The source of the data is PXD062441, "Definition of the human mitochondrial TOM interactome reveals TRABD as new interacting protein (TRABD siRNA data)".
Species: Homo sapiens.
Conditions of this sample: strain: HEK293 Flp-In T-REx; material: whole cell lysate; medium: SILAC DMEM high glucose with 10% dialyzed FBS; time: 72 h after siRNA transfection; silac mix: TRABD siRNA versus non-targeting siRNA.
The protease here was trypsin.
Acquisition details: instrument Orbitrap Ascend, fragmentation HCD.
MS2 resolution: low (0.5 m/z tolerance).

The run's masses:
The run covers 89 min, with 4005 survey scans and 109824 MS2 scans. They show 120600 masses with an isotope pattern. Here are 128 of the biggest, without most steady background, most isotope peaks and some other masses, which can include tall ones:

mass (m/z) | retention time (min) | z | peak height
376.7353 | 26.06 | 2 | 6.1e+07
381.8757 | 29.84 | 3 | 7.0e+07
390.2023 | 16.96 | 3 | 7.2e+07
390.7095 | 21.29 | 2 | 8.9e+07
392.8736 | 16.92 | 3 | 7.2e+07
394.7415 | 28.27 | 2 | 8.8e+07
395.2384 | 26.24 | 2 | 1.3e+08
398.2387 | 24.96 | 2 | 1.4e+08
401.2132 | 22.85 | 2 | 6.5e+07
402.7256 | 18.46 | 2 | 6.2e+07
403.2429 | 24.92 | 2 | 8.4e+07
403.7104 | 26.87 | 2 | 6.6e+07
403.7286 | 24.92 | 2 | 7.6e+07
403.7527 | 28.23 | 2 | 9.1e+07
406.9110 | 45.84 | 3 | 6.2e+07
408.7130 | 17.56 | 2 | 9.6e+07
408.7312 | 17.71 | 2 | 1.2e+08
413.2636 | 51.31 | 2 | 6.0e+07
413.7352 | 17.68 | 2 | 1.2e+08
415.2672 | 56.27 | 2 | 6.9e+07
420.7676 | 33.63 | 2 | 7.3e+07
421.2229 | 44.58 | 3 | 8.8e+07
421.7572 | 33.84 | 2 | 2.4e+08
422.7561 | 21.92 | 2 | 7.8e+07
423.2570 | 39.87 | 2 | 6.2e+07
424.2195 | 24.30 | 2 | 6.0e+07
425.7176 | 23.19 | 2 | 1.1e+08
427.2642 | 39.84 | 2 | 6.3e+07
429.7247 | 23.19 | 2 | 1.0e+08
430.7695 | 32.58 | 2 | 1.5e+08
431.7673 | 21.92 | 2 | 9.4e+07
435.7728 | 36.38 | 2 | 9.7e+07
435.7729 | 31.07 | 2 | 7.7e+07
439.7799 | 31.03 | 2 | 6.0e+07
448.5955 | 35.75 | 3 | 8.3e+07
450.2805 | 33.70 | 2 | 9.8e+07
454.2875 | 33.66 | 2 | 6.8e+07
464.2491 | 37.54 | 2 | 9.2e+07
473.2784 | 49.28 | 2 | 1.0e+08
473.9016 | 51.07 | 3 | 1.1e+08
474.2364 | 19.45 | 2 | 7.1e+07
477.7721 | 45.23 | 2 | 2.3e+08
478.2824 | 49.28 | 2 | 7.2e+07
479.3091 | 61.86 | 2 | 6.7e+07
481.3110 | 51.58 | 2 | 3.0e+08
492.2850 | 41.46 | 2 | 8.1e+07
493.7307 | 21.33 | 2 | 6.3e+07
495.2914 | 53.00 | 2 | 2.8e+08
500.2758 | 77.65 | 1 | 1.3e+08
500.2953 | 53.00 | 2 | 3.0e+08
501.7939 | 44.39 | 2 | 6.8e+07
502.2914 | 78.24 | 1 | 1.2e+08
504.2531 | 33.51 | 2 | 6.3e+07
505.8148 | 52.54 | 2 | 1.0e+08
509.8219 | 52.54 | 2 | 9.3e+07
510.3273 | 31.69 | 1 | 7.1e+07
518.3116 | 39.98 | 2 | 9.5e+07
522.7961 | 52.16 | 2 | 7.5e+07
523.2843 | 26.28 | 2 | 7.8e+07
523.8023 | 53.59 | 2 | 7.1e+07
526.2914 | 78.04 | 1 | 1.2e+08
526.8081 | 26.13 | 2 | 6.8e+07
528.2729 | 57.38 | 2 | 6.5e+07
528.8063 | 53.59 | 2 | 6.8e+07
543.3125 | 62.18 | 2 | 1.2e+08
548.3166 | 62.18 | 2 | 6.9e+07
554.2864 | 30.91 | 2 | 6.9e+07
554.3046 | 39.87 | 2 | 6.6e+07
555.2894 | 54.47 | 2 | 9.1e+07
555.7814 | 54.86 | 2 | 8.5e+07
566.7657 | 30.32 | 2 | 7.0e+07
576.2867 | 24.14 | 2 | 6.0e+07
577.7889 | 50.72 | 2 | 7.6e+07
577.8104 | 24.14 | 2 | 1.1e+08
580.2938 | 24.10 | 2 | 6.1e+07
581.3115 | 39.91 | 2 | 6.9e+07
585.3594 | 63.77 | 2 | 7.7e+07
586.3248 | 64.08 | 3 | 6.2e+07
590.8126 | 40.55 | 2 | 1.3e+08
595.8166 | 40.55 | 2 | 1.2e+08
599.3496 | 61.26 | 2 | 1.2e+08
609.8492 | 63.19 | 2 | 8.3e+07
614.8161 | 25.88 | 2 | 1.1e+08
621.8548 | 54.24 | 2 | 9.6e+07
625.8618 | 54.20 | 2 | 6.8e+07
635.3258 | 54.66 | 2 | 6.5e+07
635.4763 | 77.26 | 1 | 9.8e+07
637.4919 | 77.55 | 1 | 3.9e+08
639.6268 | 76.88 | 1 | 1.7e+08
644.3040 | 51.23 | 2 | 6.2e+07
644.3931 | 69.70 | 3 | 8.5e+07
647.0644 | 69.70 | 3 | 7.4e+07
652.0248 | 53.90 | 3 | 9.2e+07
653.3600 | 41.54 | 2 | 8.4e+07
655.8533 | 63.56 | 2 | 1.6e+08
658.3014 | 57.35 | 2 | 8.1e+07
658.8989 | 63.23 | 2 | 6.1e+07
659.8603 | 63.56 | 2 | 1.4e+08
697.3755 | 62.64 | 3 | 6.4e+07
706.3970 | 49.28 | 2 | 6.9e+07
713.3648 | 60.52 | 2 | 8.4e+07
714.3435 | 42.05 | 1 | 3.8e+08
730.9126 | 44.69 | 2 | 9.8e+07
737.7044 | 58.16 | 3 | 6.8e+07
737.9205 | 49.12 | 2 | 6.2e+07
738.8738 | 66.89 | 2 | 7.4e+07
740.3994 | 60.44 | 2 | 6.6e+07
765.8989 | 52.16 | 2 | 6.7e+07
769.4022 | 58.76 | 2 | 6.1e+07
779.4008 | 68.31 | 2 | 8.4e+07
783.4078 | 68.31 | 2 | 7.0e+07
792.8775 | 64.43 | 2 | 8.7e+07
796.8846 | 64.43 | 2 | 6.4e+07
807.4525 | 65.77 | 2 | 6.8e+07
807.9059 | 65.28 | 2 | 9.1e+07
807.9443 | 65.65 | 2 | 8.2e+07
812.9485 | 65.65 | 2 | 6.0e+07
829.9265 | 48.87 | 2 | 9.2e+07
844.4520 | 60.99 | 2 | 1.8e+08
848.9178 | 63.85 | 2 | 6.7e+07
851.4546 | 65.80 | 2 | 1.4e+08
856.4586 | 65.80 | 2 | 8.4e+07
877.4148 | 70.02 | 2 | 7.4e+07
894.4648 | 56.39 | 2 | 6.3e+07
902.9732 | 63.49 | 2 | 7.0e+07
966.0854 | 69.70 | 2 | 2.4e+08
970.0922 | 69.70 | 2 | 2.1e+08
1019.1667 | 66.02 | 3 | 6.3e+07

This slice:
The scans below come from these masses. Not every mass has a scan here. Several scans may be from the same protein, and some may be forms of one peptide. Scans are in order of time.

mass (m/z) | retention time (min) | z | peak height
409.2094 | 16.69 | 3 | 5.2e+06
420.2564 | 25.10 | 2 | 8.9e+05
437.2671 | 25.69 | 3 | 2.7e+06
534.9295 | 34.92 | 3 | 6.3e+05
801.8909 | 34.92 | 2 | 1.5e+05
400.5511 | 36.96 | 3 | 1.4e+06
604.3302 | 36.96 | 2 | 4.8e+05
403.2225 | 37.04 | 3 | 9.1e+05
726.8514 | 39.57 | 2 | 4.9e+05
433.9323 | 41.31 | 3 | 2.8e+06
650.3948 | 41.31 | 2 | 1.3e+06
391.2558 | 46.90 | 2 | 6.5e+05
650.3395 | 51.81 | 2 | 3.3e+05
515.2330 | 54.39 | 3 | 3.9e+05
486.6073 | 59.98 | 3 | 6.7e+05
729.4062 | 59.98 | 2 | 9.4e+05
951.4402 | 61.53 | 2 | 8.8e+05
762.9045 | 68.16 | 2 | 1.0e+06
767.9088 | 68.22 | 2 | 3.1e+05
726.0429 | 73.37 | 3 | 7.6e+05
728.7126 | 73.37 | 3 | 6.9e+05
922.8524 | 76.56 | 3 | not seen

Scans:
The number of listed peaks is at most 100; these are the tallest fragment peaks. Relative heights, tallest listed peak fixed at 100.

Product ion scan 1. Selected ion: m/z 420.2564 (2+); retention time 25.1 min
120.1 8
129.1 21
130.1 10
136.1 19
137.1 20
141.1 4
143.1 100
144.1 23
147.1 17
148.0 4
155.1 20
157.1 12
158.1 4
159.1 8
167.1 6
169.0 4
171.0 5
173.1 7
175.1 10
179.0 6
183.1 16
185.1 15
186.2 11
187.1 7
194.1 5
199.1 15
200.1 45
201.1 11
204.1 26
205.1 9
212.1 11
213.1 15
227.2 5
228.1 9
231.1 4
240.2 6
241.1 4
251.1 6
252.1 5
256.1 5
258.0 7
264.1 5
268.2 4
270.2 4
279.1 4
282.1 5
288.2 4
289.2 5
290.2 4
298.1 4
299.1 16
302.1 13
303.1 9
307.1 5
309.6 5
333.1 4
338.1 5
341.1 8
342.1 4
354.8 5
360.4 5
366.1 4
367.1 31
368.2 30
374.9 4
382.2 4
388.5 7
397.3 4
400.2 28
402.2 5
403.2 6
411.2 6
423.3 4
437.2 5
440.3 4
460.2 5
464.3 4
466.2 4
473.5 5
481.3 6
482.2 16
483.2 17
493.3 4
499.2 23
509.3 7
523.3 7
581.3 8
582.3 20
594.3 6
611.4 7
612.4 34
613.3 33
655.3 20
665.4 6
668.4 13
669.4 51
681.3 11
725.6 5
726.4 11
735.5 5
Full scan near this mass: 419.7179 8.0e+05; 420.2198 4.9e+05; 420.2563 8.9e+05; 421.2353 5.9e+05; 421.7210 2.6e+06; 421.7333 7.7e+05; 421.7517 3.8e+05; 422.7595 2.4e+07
Matched peaks: 200.1 is a2 | 612.4 is y6 | 400.2 is y4 | 499.2 is y5 | 155.1 is y1 | 137.1 is y1-H2O | 482.2 is y5-NH3 | 299.1 is y3 | 668.4 is b7-NH3 | 212.1 is y2 | 228.1 is b2 | 341.1 is b3 | 611.4 is b6-NH3 | 523.3 is b5-H2O | 594.3 is y6-H2O | 481.3 is y5-H2O | 194.1 is y2-H2O | 282.1 is y3-NH3 | 382.2 is y4-H2O | 440.3 is b4
Putative peptide: NLLVTSGK(+8.01), 0.99

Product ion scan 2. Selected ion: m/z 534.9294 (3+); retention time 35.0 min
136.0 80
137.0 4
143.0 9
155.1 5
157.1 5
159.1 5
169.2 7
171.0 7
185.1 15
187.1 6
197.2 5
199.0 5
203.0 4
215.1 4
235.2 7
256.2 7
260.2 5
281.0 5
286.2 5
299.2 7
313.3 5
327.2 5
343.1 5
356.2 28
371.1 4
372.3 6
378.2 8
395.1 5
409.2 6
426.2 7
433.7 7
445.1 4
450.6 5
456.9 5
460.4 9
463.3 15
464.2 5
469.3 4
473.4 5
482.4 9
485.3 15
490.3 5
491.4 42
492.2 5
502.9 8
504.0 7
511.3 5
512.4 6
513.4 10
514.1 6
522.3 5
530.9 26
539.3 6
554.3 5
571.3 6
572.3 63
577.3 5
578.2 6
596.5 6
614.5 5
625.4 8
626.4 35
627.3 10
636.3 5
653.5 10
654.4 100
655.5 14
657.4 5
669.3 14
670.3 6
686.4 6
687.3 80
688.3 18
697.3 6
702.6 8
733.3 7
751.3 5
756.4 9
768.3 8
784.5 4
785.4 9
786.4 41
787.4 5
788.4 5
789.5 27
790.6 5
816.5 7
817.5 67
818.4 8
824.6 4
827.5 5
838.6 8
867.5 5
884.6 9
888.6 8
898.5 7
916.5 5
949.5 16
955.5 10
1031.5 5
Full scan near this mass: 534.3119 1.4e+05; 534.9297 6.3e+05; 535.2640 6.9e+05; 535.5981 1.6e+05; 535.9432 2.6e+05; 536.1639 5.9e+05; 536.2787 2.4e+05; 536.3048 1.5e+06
Matched peaks: 654.4 is b6 | 136.0 is imm(Y) | 687.3 is y6 | 817.5 is b7 | 572.3 is y5 | 491.4 is b5 | 786.4 is y7 | 626.4 is a6 | 356.2 is y3 | 688.3 is y6 isotope | 949.5 is y8 | 485.3 is y4 | 185.1 is y1 | 669.3 is y6-H2O | 655.5 is b6 isotope | 378.2 is b4 | 818.4 is b7 isotope | 299.2 is y2 | 916.5 is b8 | 787.4 is y7 isotope | 554.3 is y5-H2O | 492.2 is b5 isotope | 473.4 is b5-H2O | 1031.5 is b9
Putative peptide: R(+10.01)GPGLYYVDSEGNR(+10.01), 0.99

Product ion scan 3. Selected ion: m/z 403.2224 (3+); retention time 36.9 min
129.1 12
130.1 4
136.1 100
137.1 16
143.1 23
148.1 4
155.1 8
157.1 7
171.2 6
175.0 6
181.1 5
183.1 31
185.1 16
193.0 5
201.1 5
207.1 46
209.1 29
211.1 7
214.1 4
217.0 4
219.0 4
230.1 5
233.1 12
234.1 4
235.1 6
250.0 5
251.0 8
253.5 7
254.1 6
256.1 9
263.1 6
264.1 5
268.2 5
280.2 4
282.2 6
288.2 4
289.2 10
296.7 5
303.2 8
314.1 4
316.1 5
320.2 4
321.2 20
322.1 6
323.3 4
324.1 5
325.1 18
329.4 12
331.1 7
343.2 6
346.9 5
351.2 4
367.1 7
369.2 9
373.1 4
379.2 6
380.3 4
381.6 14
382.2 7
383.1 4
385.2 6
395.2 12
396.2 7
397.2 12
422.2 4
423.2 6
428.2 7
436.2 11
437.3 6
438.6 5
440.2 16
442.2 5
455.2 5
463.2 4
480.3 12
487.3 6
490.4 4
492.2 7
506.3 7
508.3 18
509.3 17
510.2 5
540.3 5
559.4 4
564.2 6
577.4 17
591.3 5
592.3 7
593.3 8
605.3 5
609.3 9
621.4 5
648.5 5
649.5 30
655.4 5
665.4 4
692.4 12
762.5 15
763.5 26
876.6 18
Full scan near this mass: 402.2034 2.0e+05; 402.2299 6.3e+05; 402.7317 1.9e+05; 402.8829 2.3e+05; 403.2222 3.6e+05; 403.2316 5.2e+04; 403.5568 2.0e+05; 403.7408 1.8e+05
Matched peaks: 136.1 is imm(Y) | 207.1 is a2 | 763.5 is y7 | 876.6 is y8 | 577.4 is y5 | 185.1 is y3 2+ | 692.4 is y6 | 397.2 is p-H2O 3+ | 289.2 is y5 2+ | 256.1 is y2 | 369.2 is y3 | 155.1 is y1 | 506.3 is y4 | 235.1 is b2
Putative peptide: AYPLADAHLTK(+8.01), 0.99

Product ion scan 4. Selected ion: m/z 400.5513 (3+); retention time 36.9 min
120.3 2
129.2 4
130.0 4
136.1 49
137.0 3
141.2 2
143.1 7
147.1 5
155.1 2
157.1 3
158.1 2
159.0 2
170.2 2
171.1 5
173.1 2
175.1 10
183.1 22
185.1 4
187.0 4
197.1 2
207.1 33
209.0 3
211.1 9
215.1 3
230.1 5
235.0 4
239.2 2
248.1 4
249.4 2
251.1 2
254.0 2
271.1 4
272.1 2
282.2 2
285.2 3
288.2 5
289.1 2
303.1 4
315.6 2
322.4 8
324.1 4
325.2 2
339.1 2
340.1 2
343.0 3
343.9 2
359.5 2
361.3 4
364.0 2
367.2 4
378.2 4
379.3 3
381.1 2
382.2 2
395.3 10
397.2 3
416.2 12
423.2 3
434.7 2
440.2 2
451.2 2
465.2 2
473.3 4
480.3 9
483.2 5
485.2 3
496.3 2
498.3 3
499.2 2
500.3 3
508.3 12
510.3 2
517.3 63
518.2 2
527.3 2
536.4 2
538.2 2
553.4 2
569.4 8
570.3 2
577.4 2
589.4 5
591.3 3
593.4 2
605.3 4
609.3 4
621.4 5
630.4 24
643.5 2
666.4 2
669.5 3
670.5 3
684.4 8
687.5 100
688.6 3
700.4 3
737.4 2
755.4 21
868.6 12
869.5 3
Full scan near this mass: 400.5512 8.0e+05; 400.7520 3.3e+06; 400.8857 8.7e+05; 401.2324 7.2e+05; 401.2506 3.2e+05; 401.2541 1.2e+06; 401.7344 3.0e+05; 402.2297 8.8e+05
Against scan 3, this peptide measures about 8.01 Da lighter. Shared peaks include scan 3's b2. Moved by the same mass: that scan's y1 to 147.1, y2 to 248.1, y3 to 361.3, y5 to 569.4, y7 to 755.4.
Matched peaks: 136.1 is imm(Y) | 207.1 is a2 | 755.4 is y7 | 868.6 is y8 | 480.3 is y4-H2O | 569.4 is y5 | 147.1 is y1 | 361.3 is y3 | 248.1 is y2 | 378.2 is y7 2+ | 235.0 is b2 | 869.5 is y8 isotope | 570.3 is y5 isotope
Putative peptide: AYPLADAHLTK, 0.99

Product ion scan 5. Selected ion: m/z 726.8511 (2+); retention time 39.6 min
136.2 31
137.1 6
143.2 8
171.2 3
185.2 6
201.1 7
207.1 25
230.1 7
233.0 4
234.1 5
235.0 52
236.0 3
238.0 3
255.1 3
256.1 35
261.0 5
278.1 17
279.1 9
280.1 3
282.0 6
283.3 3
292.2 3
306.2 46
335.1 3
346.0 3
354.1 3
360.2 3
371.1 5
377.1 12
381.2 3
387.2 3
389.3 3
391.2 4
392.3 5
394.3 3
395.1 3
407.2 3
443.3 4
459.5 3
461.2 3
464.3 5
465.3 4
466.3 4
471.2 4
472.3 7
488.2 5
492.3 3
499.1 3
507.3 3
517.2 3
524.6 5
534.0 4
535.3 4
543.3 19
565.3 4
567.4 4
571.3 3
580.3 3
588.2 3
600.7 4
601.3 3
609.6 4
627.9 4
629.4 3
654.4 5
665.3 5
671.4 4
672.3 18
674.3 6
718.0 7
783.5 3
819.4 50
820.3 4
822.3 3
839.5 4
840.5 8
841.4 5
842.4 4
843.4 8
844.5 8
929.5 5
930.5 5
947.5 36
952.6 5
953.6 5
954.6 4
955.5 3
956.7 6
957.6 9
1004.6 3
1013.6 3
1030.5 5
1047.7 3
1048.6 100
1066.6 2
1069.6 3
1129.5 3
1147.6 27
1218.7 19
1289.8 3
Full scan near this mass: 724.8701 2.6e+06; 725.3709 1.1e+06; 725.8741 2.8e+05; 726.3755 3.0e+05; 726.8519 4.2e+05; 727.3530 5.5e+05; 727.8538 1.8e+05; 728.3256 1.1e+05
Matched peaks: 1048.6 is y9 | 235.0 is b2 | 819.4 is y7 | 306.2 is b3 | 947.5 is y8 | 256.1 is y2 | 1147.6 is y10 | 207.1 is a2 | 543.3 is y5 | 1218.7 is y11 | 672.3 is y6 | 278.1 is a3 | 377.1 is a4 | 472.3 is y4 | 185.2 is y1 | 488.2 is b5-H2O | 654.4 is y6-H2O | 929.5 is y8-H2O | 1030.5 is y9-H2O | 371.1 is y3 | 820.3 is y7 isotope | 1289.8 is y12 | 387.2 is b4-H2O
Putative peptide: YAAVTQFEATDAR(+10.01), 0.99

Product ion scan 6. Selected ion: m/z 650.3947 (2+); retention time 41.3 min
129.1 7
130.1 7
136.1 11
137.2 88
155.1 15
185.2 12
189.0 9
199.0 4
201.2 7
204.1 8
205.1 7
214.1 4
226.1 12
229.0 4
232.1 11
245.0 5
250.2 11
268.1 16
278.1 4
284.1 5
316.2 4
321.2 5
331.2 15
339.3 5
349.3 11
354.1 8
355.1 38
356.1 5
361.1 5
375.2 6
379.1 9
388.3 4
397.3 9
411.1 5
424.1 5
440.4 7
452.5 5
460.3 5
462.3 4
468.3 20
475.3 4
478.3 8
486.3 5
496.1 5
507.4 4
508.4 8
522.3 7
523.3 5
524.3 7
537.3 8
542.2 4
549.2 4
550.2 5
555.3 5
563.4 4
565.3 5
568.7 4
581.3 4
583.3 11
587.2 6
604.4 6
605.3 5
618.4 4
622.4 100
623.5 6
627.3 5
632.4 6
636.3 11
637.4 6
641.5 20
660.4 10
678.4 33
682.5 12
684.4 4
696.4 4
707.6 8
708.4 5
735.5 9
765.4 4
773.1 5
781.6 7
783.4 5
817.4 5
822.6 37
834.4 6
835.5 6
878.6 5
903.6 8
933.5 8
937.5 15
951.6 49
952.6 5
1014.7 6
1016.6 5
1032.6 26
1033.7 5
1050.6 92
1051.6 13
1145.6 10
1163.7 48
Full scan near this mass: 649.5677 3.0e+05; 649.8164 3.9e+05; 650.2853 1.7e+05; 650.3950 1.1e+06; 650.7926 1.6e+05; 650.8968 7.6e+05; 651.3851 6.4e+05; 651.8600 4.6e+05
Matched peaks: 622.4 is y5 | 1050.6 is y9 | 137.2 is y1-H2O | 951.6 is y8 | 1163.7 is y10 | 822.6 is y7 | 678.4 is b6 | 1032.6 is b9 | 641.5 is p-H2O 2+ | 268.1 is y2 | 331.2 is b3-H2O | 155.1 is y1 | 1051.6 is y9 isotope | 250.2 is b2 | 349.3 is b3 | 232.1 is b2-H2O | 1145.6 is b10 | 660.4 is b6-H2O | 397.3 is y3 | 735.5 is y6 | 903.6 is b8 | 933.5 is y8-H2O | 478.3 is b4 | 623.5 is y5 isotope | 604.4 is y5-H2O | 460.3 is b4-H2O | 952.6 is y8 isotope | 1033.7 is b9 isotope | 565.3 is b5 | 507.4 is y4-H2O
Putative peptide: K(+8.01)LVESLPQEIK(+8.01), 0.99

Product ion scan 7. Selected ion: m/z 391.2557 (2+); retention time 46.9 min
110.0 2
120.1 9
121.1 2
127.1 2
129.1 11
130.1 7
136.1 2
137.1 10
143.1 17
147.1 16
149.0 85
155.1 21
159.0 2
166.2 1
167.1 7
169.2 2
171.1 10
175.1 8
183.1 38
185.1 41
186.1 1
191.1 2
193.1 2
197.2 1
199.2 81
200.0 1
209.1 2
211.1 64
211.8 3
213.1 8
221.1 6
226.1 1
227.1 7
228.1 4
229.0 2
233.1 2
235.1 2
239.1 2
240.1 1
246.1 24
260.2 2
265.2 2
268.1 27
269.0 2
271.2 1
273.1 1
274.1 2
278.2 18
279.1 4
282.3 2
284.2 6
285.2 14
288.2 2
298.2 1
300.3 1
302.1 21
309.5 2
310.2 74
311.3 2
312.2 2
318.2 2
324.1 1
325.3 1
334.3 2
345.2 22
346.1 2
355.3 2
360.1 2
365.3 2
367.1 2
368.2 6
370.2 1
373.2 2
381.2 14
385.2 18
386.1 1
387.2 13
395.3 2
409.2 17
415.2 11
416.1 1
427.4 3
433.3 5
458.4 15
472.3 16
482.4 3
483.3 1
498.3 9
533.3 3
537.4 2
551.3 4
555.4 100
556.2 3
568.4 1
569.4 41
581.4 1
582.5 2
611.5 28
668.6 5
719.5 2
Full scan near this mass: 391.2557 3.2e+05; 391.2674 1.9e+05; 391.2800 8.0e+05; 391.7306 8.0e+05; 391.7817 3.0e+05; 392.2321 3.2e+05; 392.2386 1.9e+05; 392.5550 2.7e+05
Matched peaks: 310.2 is b3 | 569.4 is y5 | 185.1 is a2 | 302.1 is y2 | 155.1 is y1 | 472.3 is y4 | 285.2 is y2-NH3 or y5 2+ | 415.2 is y3 | 137.1 is y1-H2O | 120.1 is imm(F) | 213.1 is b2 | 284.2 is y2-H2O | 551.3 is y5-H2O | 416.1 is y3 isotope
Putative peptide: LVPGLFK(+8.01), 0.99

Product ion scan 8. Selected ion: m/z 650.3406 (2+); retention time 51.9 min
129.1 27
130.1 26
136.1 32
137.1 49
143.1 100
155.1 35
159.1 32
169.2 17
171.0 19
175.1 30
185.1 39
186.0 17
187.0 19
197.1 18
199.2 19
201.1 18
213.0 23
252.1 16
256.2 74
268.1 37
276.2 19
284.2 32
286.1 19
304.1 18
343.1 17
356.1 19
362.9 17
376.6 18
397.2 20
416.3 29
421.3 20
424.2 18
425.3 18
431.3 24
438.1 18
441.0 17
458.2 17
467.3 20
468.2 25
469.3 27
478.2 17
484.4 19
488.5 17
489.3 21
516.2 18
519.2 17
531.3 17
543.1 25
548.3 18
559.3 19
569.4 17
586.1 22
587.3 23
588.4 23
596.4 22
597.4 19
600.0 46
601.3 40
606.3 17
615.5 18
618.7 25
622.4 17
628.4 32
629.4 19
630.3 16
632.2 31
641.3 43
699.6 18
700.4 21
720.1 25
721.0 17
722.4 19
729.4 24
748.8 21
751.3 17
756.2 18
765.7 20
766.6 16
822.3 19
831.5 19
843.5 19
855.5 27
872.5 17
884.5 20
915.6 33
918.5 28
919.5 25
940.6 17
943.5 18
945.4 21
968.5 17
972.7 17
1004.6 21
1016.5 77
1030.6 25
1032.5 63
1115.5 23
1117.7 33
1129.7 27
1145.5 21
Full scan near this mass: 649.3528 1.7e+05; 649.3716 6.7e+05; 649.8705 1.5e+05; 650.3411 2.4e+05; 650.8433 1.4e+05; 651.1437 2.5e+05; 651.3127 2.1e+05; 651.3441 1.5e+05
Matched peaks: 143.1 is a1 | 1016.5 is y8 | 256.2 is a2 | 641.3 is p-H2O 2+ | 601.3 is y4 | 136.1 is imm(Y) | 284.2 is b2 | 416.3 is y6 2+ | 1129.7 is y9 | 469.3 is b4 | 129.1 is y1-H2O | 945.4 is y7 | 700.4 is y5 | 831.5 is y6 | 171.0 is b1
Putative peptide: (+57.02)-LLANMVYQYK, 0.90

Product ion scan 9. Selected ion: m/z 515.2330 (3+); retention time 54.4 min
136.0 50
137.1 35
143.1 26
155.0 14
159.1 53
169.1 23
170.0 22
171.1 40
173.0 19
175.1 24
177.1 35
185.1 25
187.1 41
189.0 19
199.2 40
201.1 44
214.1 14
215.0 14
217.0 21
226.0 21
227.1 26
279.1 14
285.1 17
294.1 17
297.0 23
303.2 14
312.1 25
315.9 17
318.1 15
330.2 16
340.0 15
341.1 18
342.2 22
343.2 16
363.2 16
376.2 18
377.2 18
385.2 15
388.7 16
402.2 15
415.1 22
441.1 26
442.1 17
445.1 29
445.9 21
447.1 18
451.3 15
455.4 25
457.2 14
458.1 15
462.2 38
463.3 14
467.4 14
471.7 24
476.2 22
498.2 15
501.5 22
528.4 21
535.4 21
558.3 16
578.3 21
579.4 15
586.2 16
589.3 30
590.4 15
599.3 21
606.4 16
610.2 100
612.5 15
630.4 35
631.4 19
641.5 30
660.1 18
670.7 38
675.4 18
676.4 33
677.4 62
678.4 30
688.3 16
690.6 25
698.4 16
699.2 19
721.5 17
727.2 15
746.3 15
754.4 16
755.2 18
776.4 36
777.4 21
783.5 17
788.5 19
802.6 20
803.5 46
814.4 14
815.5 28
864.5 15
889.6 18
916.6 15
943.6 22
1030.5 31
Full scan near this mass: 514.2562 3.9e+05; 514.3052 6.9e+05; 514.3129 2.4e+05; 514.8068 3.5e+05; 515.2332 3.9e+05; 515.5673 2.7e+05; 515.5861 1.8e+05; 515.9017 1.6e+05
Matched peaks: 159.1 is imm(W) | 462.2 is y3 | 943.6 is y7 | 599.3 is y4 | 586.2 is y9 2+ | 727.2 is y5 | 155.0 is y1 | 463.3 is y3 isotope
Putative peptide: WWDLDTQHC(+57.02)FK(+8.01), 0.90

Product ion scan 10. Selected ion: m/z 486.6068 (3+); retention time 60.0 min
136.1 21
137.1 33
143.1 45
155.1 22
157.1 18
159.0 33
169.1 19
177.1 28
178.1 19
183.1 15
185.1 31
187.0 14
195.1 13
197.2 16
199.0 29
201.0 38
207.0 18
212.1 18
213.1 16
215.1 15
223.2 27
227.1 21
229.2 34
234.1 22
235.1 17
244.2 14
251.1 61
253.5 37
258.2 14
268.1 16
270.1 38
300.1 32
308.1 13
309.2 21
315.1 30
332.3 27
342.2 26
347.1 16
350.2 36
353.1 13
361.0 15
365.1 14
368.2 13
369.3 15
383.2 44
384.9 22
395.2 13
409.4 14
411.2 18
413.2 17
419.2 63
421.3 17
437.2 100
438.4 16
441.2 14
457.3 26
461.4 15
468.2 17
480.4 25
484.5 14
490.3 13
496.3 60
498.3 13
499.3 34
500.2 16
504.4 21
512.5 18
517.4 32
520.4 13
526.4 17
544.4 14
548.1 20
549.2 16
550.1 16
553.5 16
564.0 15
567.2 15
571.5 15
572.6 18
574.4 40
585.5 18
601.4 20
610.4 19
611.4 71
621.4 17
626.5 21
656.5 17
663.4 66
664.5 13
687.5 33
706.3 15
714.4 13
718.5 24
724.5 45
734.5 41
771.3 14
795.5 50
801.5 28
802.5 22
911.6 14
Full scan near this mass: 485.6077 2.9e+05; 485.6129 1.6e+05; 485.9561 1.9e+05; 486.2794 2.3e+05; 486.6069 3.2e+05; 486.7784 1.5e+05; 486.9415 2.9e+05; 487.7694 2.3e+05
Matched peaks: 437.2 is b4 | 611.4 is y5 | 663.4 is b6 | 251.1 is b2 | 496.3 is y4 | 795.5 is y7 | 724.5 is y6 | 383.2 is y3 | 734.5 is b7 | 270.1 is y2 | 350.2 is b3 | 137.1 is y1-H2O | 332.3 is b6 2+ | 223.2 is a2 | 155.1 is y1 | 664.5 is b6 isotope
Putative peptide: HLVSPEALDLLDK(+8.01), 0.99

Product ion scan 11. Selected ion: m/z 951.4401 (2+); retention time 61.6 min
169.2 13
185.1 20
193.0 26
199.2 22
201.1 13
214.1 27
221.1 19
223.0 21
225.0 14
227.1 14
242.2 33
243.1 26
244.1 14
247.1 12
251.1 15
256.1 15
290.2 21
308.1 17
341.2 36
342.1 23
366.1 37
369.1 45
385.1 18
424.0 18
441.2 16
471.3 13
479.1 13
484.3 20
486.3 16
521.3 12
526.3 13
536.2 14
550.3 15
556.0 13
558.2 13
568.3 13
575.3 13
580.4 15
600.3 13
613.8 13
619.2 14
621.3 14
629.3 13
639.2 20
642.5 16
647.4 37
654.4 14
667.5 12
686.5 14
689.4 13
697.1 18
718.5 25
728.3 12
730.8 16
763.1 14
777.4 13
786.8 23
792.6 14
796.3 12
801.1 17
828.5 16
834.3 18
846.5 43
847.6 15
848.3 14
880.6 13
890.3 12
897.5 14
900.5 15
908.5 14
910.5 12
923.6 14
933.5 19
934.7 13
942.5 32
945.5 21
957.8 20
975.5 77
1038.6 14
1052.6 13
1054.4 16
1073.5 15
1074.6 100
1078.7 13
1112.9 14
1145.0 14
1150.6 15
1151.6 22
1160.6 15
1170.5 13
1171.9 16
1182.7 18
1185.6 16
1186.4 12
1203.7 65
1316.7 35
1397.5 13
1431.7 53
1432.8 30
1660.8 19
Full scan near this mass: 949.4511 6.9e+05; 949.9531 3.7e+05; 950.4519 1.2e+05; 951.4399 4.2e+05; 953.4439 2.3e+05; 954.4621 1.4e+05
Matched peaks: 1074.6 is y9 | 975.5 is y8 | 1203.7 is y10 | 1431.7 is y12 | 369.1 is y3 | 846.5 is y7 | 647.4 is y5 | 1316.7 is y11 | 942.5 is p-H2O 2+ | 1432.8 is y12 isotope | 193.0 is a2 | 718.5 is y6 | 290.2 is b3-H2O | 185.1 is y1 | 484.3 is y4 | 221.1 is b2 | 308.1 is b3 | 1185.6 is y10-H2O | 828.5 is b7 or y7-H2O | 256.1 is y2 | 847.6 is y7 isotope | 568.3 is b5-H2O | 629.3 is y5-H2O | 558.2 is a5 | 471.3 is b4 | 1186.4 is y10-H2O isotope
Putative peptide: GYSYDLEVEQAYDLAR(+10.01), 0.99

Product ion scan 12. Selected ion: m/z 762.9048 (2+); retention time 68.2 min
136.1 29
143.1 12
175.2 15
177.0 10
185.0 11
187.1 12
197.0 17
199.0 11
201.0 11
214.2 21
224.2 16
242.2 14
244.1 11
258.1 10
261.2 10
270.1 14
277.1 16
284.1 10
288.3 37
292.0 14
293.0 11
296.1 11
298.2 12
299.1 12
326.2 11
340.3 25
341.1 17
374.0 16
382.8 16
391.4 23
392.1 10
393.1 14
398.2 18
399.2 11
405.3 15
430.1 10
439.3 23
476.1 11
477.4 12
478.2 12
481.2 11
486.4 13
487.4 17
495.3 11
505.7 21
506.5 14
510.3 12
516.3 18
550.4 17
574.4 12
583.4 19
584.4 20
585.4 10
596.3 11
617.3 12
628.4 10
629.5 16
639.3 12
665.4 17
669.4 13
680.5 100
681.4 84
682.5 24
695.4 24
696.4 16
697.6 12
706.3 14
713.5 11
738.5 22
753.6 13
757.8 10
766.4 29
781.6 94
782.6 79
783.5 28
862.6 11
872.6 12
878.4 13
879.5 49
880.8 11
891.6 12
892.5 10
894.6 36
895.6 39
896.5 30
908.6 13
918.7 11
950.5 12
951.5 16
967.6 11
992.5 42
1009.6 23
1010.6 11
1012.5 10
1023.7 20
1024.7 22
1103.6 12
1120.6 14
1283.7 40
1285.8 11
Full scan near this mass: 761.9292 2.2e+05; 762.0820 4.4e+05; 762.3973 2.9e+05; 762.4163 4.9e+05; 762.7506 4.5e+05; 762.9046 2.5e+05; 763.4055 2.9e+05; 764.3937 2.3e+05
Matched peaks: 879.5 is y7 | 992.5 is y8 | 1283.7 is y10 | 288.3 is y2 | 136.1 is imm(Y) | 766.4 is y6 | 214.2 is a2 | 516.3 is b4-NH3 | 550.4 is y4 | 665.4 is y5 | 629.5 is b5-NH3 | 224.2 is b2-H2O | 175.2 is y1 | 405.3 is b3 | 1120.6 is y9 | 242.2 is b2 | 1103.6 is y9-NH3 | 628.4 is b5-H2O
Putative peptide: QLYQILTDFDIR, 0.99

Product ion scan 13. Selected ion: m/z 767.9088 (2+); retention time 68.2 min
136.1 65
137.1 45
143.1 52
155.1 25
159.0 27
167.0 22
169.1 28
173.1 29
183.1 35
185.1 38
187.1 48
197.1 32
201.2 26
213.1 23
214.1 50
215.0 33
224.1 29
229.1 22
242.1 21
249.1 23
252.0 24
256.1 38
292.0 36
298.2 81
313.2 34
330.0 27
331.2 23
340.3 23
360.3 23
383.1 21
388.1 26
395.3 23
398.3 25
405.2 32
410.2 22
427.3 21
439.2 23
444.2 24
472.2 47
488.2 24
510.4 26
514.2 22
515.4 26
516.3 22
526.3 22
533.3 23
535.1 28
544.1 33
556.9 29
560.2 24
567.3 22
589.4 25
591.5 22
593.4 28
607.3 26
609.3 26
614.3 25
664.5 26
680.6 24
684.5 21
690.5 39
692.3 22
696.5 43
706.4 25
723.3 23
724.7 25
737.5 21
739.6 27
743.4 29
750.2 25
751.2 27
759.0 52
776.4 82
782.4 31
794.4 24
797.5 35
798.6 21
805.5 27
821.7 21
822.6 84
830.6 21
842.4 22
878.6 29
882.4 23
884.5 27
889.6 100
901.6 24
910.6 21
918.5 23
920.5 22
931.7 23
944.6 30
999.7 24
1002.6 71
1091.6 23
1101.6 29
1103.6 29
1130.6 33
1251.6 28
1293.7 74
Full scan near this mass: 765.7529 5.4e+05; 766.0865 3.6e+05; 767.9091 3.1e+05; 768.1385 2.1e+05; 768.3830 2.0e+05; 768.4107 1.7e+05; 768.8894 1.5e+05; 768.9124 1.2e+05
Relative to scan 12, this peptide measures about 10.01 Da heavier. The peaks in common include that scan's b2 and b3. Moved by the same mass: scan 12's y1 to 185.1, y2 to 298.2, y4 to 560.2, y6 to 776.4, y7 to 889.6.
Matched peaks: 889.6 is y7 | 776.4 is y6 | 298.2 is y2 | 1293.7 is y10 | 1002.6 is y8 | 136.1 is imm(Y) | 759.0 is p-H2O 2+ | 214.1 is a2 | 185.1 is y1 | 1130.6 is y9 | 405.2 is b3 | 224.1 is b2-H2O | 388.1 is b3-NH3 | 560.2 is y4 | 533.3 is b4 | 842.4 is b7-H2O | 242.1 is b2
Putative peptide: QLYQILTDFDIR(+10.01), 0.99

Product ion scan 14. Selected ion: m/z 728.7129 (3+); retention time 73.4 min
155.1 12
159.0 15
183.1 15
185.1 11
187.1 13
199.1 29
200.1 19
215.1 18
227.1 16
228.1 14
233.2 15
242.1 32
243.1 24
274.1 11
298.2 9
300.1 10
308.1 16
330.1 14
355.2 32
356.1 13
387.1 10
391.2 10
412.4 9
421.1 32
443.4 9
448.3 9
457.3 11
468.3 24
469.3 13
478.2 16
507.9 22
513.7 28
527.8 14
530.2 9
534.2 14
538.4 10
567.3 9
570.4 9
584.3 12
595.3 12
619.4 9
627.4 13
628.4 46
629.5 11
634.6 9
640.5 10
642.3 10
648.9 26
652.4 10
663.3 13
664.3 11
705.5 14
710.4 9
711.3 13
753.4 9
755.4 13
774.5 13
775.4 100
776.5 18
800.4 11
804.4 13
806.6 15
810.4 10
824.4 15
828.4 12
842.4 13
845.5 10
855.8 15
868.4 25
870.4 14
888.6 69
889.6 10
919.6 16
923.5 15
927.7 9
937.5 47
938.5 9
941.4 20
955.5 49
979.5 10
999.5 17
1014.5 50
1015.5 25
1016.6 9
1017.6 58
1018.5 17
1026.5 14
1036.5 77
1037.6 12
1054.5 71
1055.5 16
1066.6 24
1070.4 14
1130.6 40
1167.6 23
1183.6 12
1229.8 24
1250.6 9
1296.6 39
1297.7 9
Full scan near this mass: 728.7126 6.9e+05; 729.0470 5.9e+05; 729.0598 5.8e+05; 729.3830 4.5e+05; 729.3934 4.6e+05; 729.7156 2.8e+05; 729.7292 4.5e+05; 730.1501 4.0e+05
Matched peaks: 775.4 is y6 | 1036.5 is y18 2+ or b10-H2O | 1054.5 is b10 | 888.6 is y7 | 1017.6 is y8 | 955.5 is b9 | 937.5 is b9-H2O | 628.4 is y5 | 1130.6 is y9 | 1296.6 is b12 | 355.2 is y3 | 242.1 is y2 | 648.9 is b12 2+ | 868.4 is b8 | 1229.8 is y10 | 468.3 is y4 | 1167.6 is b11 | 776.5 is y6 isotope | 1018.5 is y8 isotope | 999.5 is y8-H2O | 1055.5 is b10 isotope | 227.1 is b2 | 478.2 is b9 2+ | 527.8 is b10 2+ | 705.5 is b13 2+ | 155.1 is y1 | 595.3 is b5 | 584.3 is b11 2+ | 629.5 is y5 isotope | 979.5 is y17 2+ | 889.6 is y7 isotope | 753.4 is b7 | 298.2 is b3 | 938.5 is b9-H2O isotope | 1297.7 is b12 isotope
Putative peptide: ILAC(+57.02)HGTDSVLELFC(+57.02)ILSK(+8.01), 0.99

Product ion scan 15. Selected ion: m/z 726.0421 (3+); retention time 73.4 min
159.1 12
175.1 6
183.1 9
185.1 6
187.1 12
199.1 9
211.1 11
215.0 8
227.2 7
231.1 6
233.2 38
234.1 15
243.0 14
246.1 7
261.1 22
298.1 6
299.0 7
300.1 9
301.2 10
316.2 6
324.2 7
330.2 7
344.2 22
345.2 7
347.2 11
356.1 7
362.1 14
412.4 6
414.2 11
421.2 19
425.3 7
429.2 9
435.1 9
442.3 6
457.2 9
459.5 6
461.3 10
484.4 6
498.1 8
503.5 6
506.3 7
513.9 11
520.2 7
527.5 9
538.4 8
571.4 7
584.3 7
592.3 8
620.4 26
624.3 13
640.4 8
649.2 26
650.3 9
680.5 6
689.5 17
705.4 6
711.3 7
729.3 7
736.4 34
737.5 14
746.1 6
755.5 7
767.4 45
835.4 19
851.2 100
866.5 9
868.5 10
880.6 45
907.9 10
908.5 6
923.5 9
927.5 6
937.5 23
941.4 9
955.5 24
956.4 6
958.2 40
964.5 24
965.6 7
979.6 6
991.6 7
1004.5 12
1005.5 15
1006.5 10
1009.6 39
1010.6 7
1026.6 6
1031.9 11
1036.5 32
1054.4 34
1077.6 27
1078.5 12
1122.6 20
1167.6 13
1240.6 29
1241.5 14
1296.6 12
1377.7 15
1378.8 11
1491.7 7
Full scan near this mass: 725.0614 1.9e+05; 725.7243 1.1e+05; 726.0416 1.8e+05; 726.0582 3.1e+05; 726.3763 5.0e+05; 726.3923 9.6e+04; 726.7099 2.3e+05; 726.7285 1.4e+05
Relative to scan 14, the neutral mass is about 8.01 Da lighter. Shared peaks include scan 14's b8, b9, b10, b11, b11 2+, b12, b12 2+ and b13 2+. Moved by the same mass: scan 14's y2 to 234.1, y3 to 347.2, y5 to 620.4, y6 to 767.4, y7 to 880.6.
Matched peaks: 851.2 is y15-H2O 2+ | 880.6 is y7 | 767.4 is y6 | 1009.6 is y8 | 1054.4 is b10 | 1036.5 is b10-H2O | 649.2 is b12 2+ | 620.4 is y5 | 955.5 is b9 | 1122.6 is y9 | 234.1 is y2 | 1167.6 is b11 | 624.3 is a6 | 1296.6 is b12 | 1031.9 is y18 2+ | 347.2 is y3 | 868.5 is b8 | 199.1 is a2 | 584.3 is b11 2+ | 330.2 is y3-NH3 | 1010.6 is y8 isotope | 991.6 is y8-H2O | 227.2 is b2 | 705.4 is b13 2+ | 442.3 is y4-H2O | 956.4 is b9 isotope
Putative peptide: ILAC(+57.02)HGTDSVLELFC(+57.02)ILSK, 0.99

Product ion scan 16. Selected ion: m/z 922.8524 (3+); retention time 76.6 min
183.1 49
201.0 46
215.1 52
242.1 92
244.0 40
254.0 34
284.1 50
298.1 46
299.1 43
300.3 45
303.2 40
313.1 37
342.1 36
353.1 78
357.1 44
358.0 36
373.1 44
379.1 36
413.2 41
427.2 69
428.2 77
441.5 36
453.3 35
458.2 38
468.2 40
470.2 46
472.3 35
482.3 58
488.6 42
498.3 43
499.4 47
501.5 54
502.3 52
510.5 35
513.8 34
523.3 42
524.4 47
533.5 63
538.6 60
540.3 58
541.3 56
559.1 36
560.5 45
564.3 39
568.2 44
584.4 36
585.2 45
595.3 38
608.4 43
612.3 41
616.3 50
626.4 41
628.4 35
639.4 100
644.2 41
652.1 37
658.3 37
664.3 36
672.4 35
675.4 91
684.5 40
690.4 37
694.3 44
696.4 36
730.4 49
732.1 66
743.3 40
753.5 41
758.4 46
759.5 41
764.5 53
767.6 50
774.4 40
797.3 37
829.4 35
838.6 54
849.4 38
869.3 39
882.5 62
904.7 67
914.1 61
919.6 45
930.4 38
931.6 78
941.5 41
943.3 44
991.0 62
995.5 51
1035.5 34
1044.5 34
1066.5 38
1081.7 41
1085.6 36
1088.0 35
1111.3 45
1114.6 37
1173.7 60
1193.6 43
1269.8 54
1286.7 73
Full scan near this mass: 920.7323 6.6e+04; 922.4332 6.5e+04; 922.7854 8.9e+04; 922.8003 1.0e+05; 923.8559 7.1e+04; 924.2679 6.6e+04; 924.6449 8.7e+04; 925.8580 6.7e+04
Matched peaks: 639.4 is b5 | 931.6 is y8 | 1286.7 is y11 | 427.2 is b3 | 882.5 is b7 | 1173.7 is y10 | 540.3 is b4 | 502.3 is y4 | 995.5 is b8 | 616.3 is y5 | 943.3 is y17 2+ | 684.5 is b12 2+ | 1066.5 is b9 | 1114.6 is y20 2+ | 1044.5 is y9
Putative peptide: (+57.02)-IQQLVQDIASLTLLEISDLNELLK, 0.75; or anything else, 0.25

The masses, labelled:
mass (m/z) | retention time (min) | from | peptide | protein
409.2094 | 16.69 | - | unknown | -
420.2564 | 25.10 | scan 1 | NLLVTSGK(+8.01) | WDR3
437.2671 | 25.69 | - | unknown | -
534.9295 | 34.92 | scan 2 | R(+10.01)GPGLYYVDSEGNR(+10.01) | PSMB5
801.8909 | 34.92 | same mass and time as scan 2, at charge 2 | R(+10.01)GPGLYYVDSEGNR(+10.01) | PSMB5
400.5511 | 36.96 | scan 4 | AYPLADAHLTK | SNU13
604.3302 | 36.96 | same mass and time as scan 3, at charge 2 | AYPLADAHLTK(+8.01) | SNU13
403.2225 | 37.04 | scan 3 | AYPLADAHLTK(+8.01) | SNU13
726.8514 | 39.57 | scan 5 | YAAVTQFEATDAR(+10.01) | NPEPPS (or a close relative)
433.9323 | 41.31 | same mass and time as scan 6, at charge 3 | K(+8.01)LVESLPQEIK(+8.01) | MRPL12
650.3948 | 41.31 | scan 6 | K(+8.01)LVESLPQEIK(+8.01) | MRPL12
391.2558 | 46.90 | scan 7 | LVPGLFK(+8.01) | BMI1 (or a close relative)
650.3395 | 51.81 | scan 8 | (+57.02)-LLANMVYQYK | PSMB5
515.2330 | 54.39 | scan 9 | WWDLDTQHC(+57.02)FK(+8.01) | WDR3
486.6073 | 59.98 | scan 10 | HLVSPEALDLLDK(+8.01) | CSNK2A2
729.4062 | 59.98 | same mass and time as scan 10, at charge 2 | HLVSPEALDLLDK(+8.01) | CSNK2A2
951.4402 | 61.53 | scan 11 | GYSYDLEVEQAYDLAR(+10.01) | PSMB5
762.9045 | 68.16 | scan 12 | QLYQILTDFDIR | CSNK2A2
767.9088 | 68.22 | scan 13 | QLYQILTDFDIR(+10.01) | CSNK2A2
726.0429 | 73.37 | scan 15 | ILAC(+57.02)HGTDSVLELFC(+57.02)ILSK | WDR3
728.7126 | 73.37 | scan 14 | ILAC(+57.02)HGTDSVLELFC(+57.02)ILSK(+8.01) | WDR3
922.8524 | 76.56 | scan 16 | (+57.02)-IQQLVQDIASLTLLEISDLNELLK (uncertain) | MRPL12, if the peptide is right

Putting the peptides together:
- Scans 1, 9, 14 and 15: 3 peptides of WD repeat-containing protein 3 (WDR3, Q9UNX4). These scans cover residues 162-169, 175-185 and 293-311 of its 943 residues.
- Scans 2, 8 and 11: 3 peptides of Proteasome subunit beta type-5 (PSMB5, P28074). These scans cover residues 141-150, 166-179 and 201-216 of its 263 residues.
- Scans 10, 12 and 13: 2 peptides of Casein kinase II subunit alpha' (CSNK2A2, P19784). These scans cover residues 124-135 and 292-304 of its 350 residues.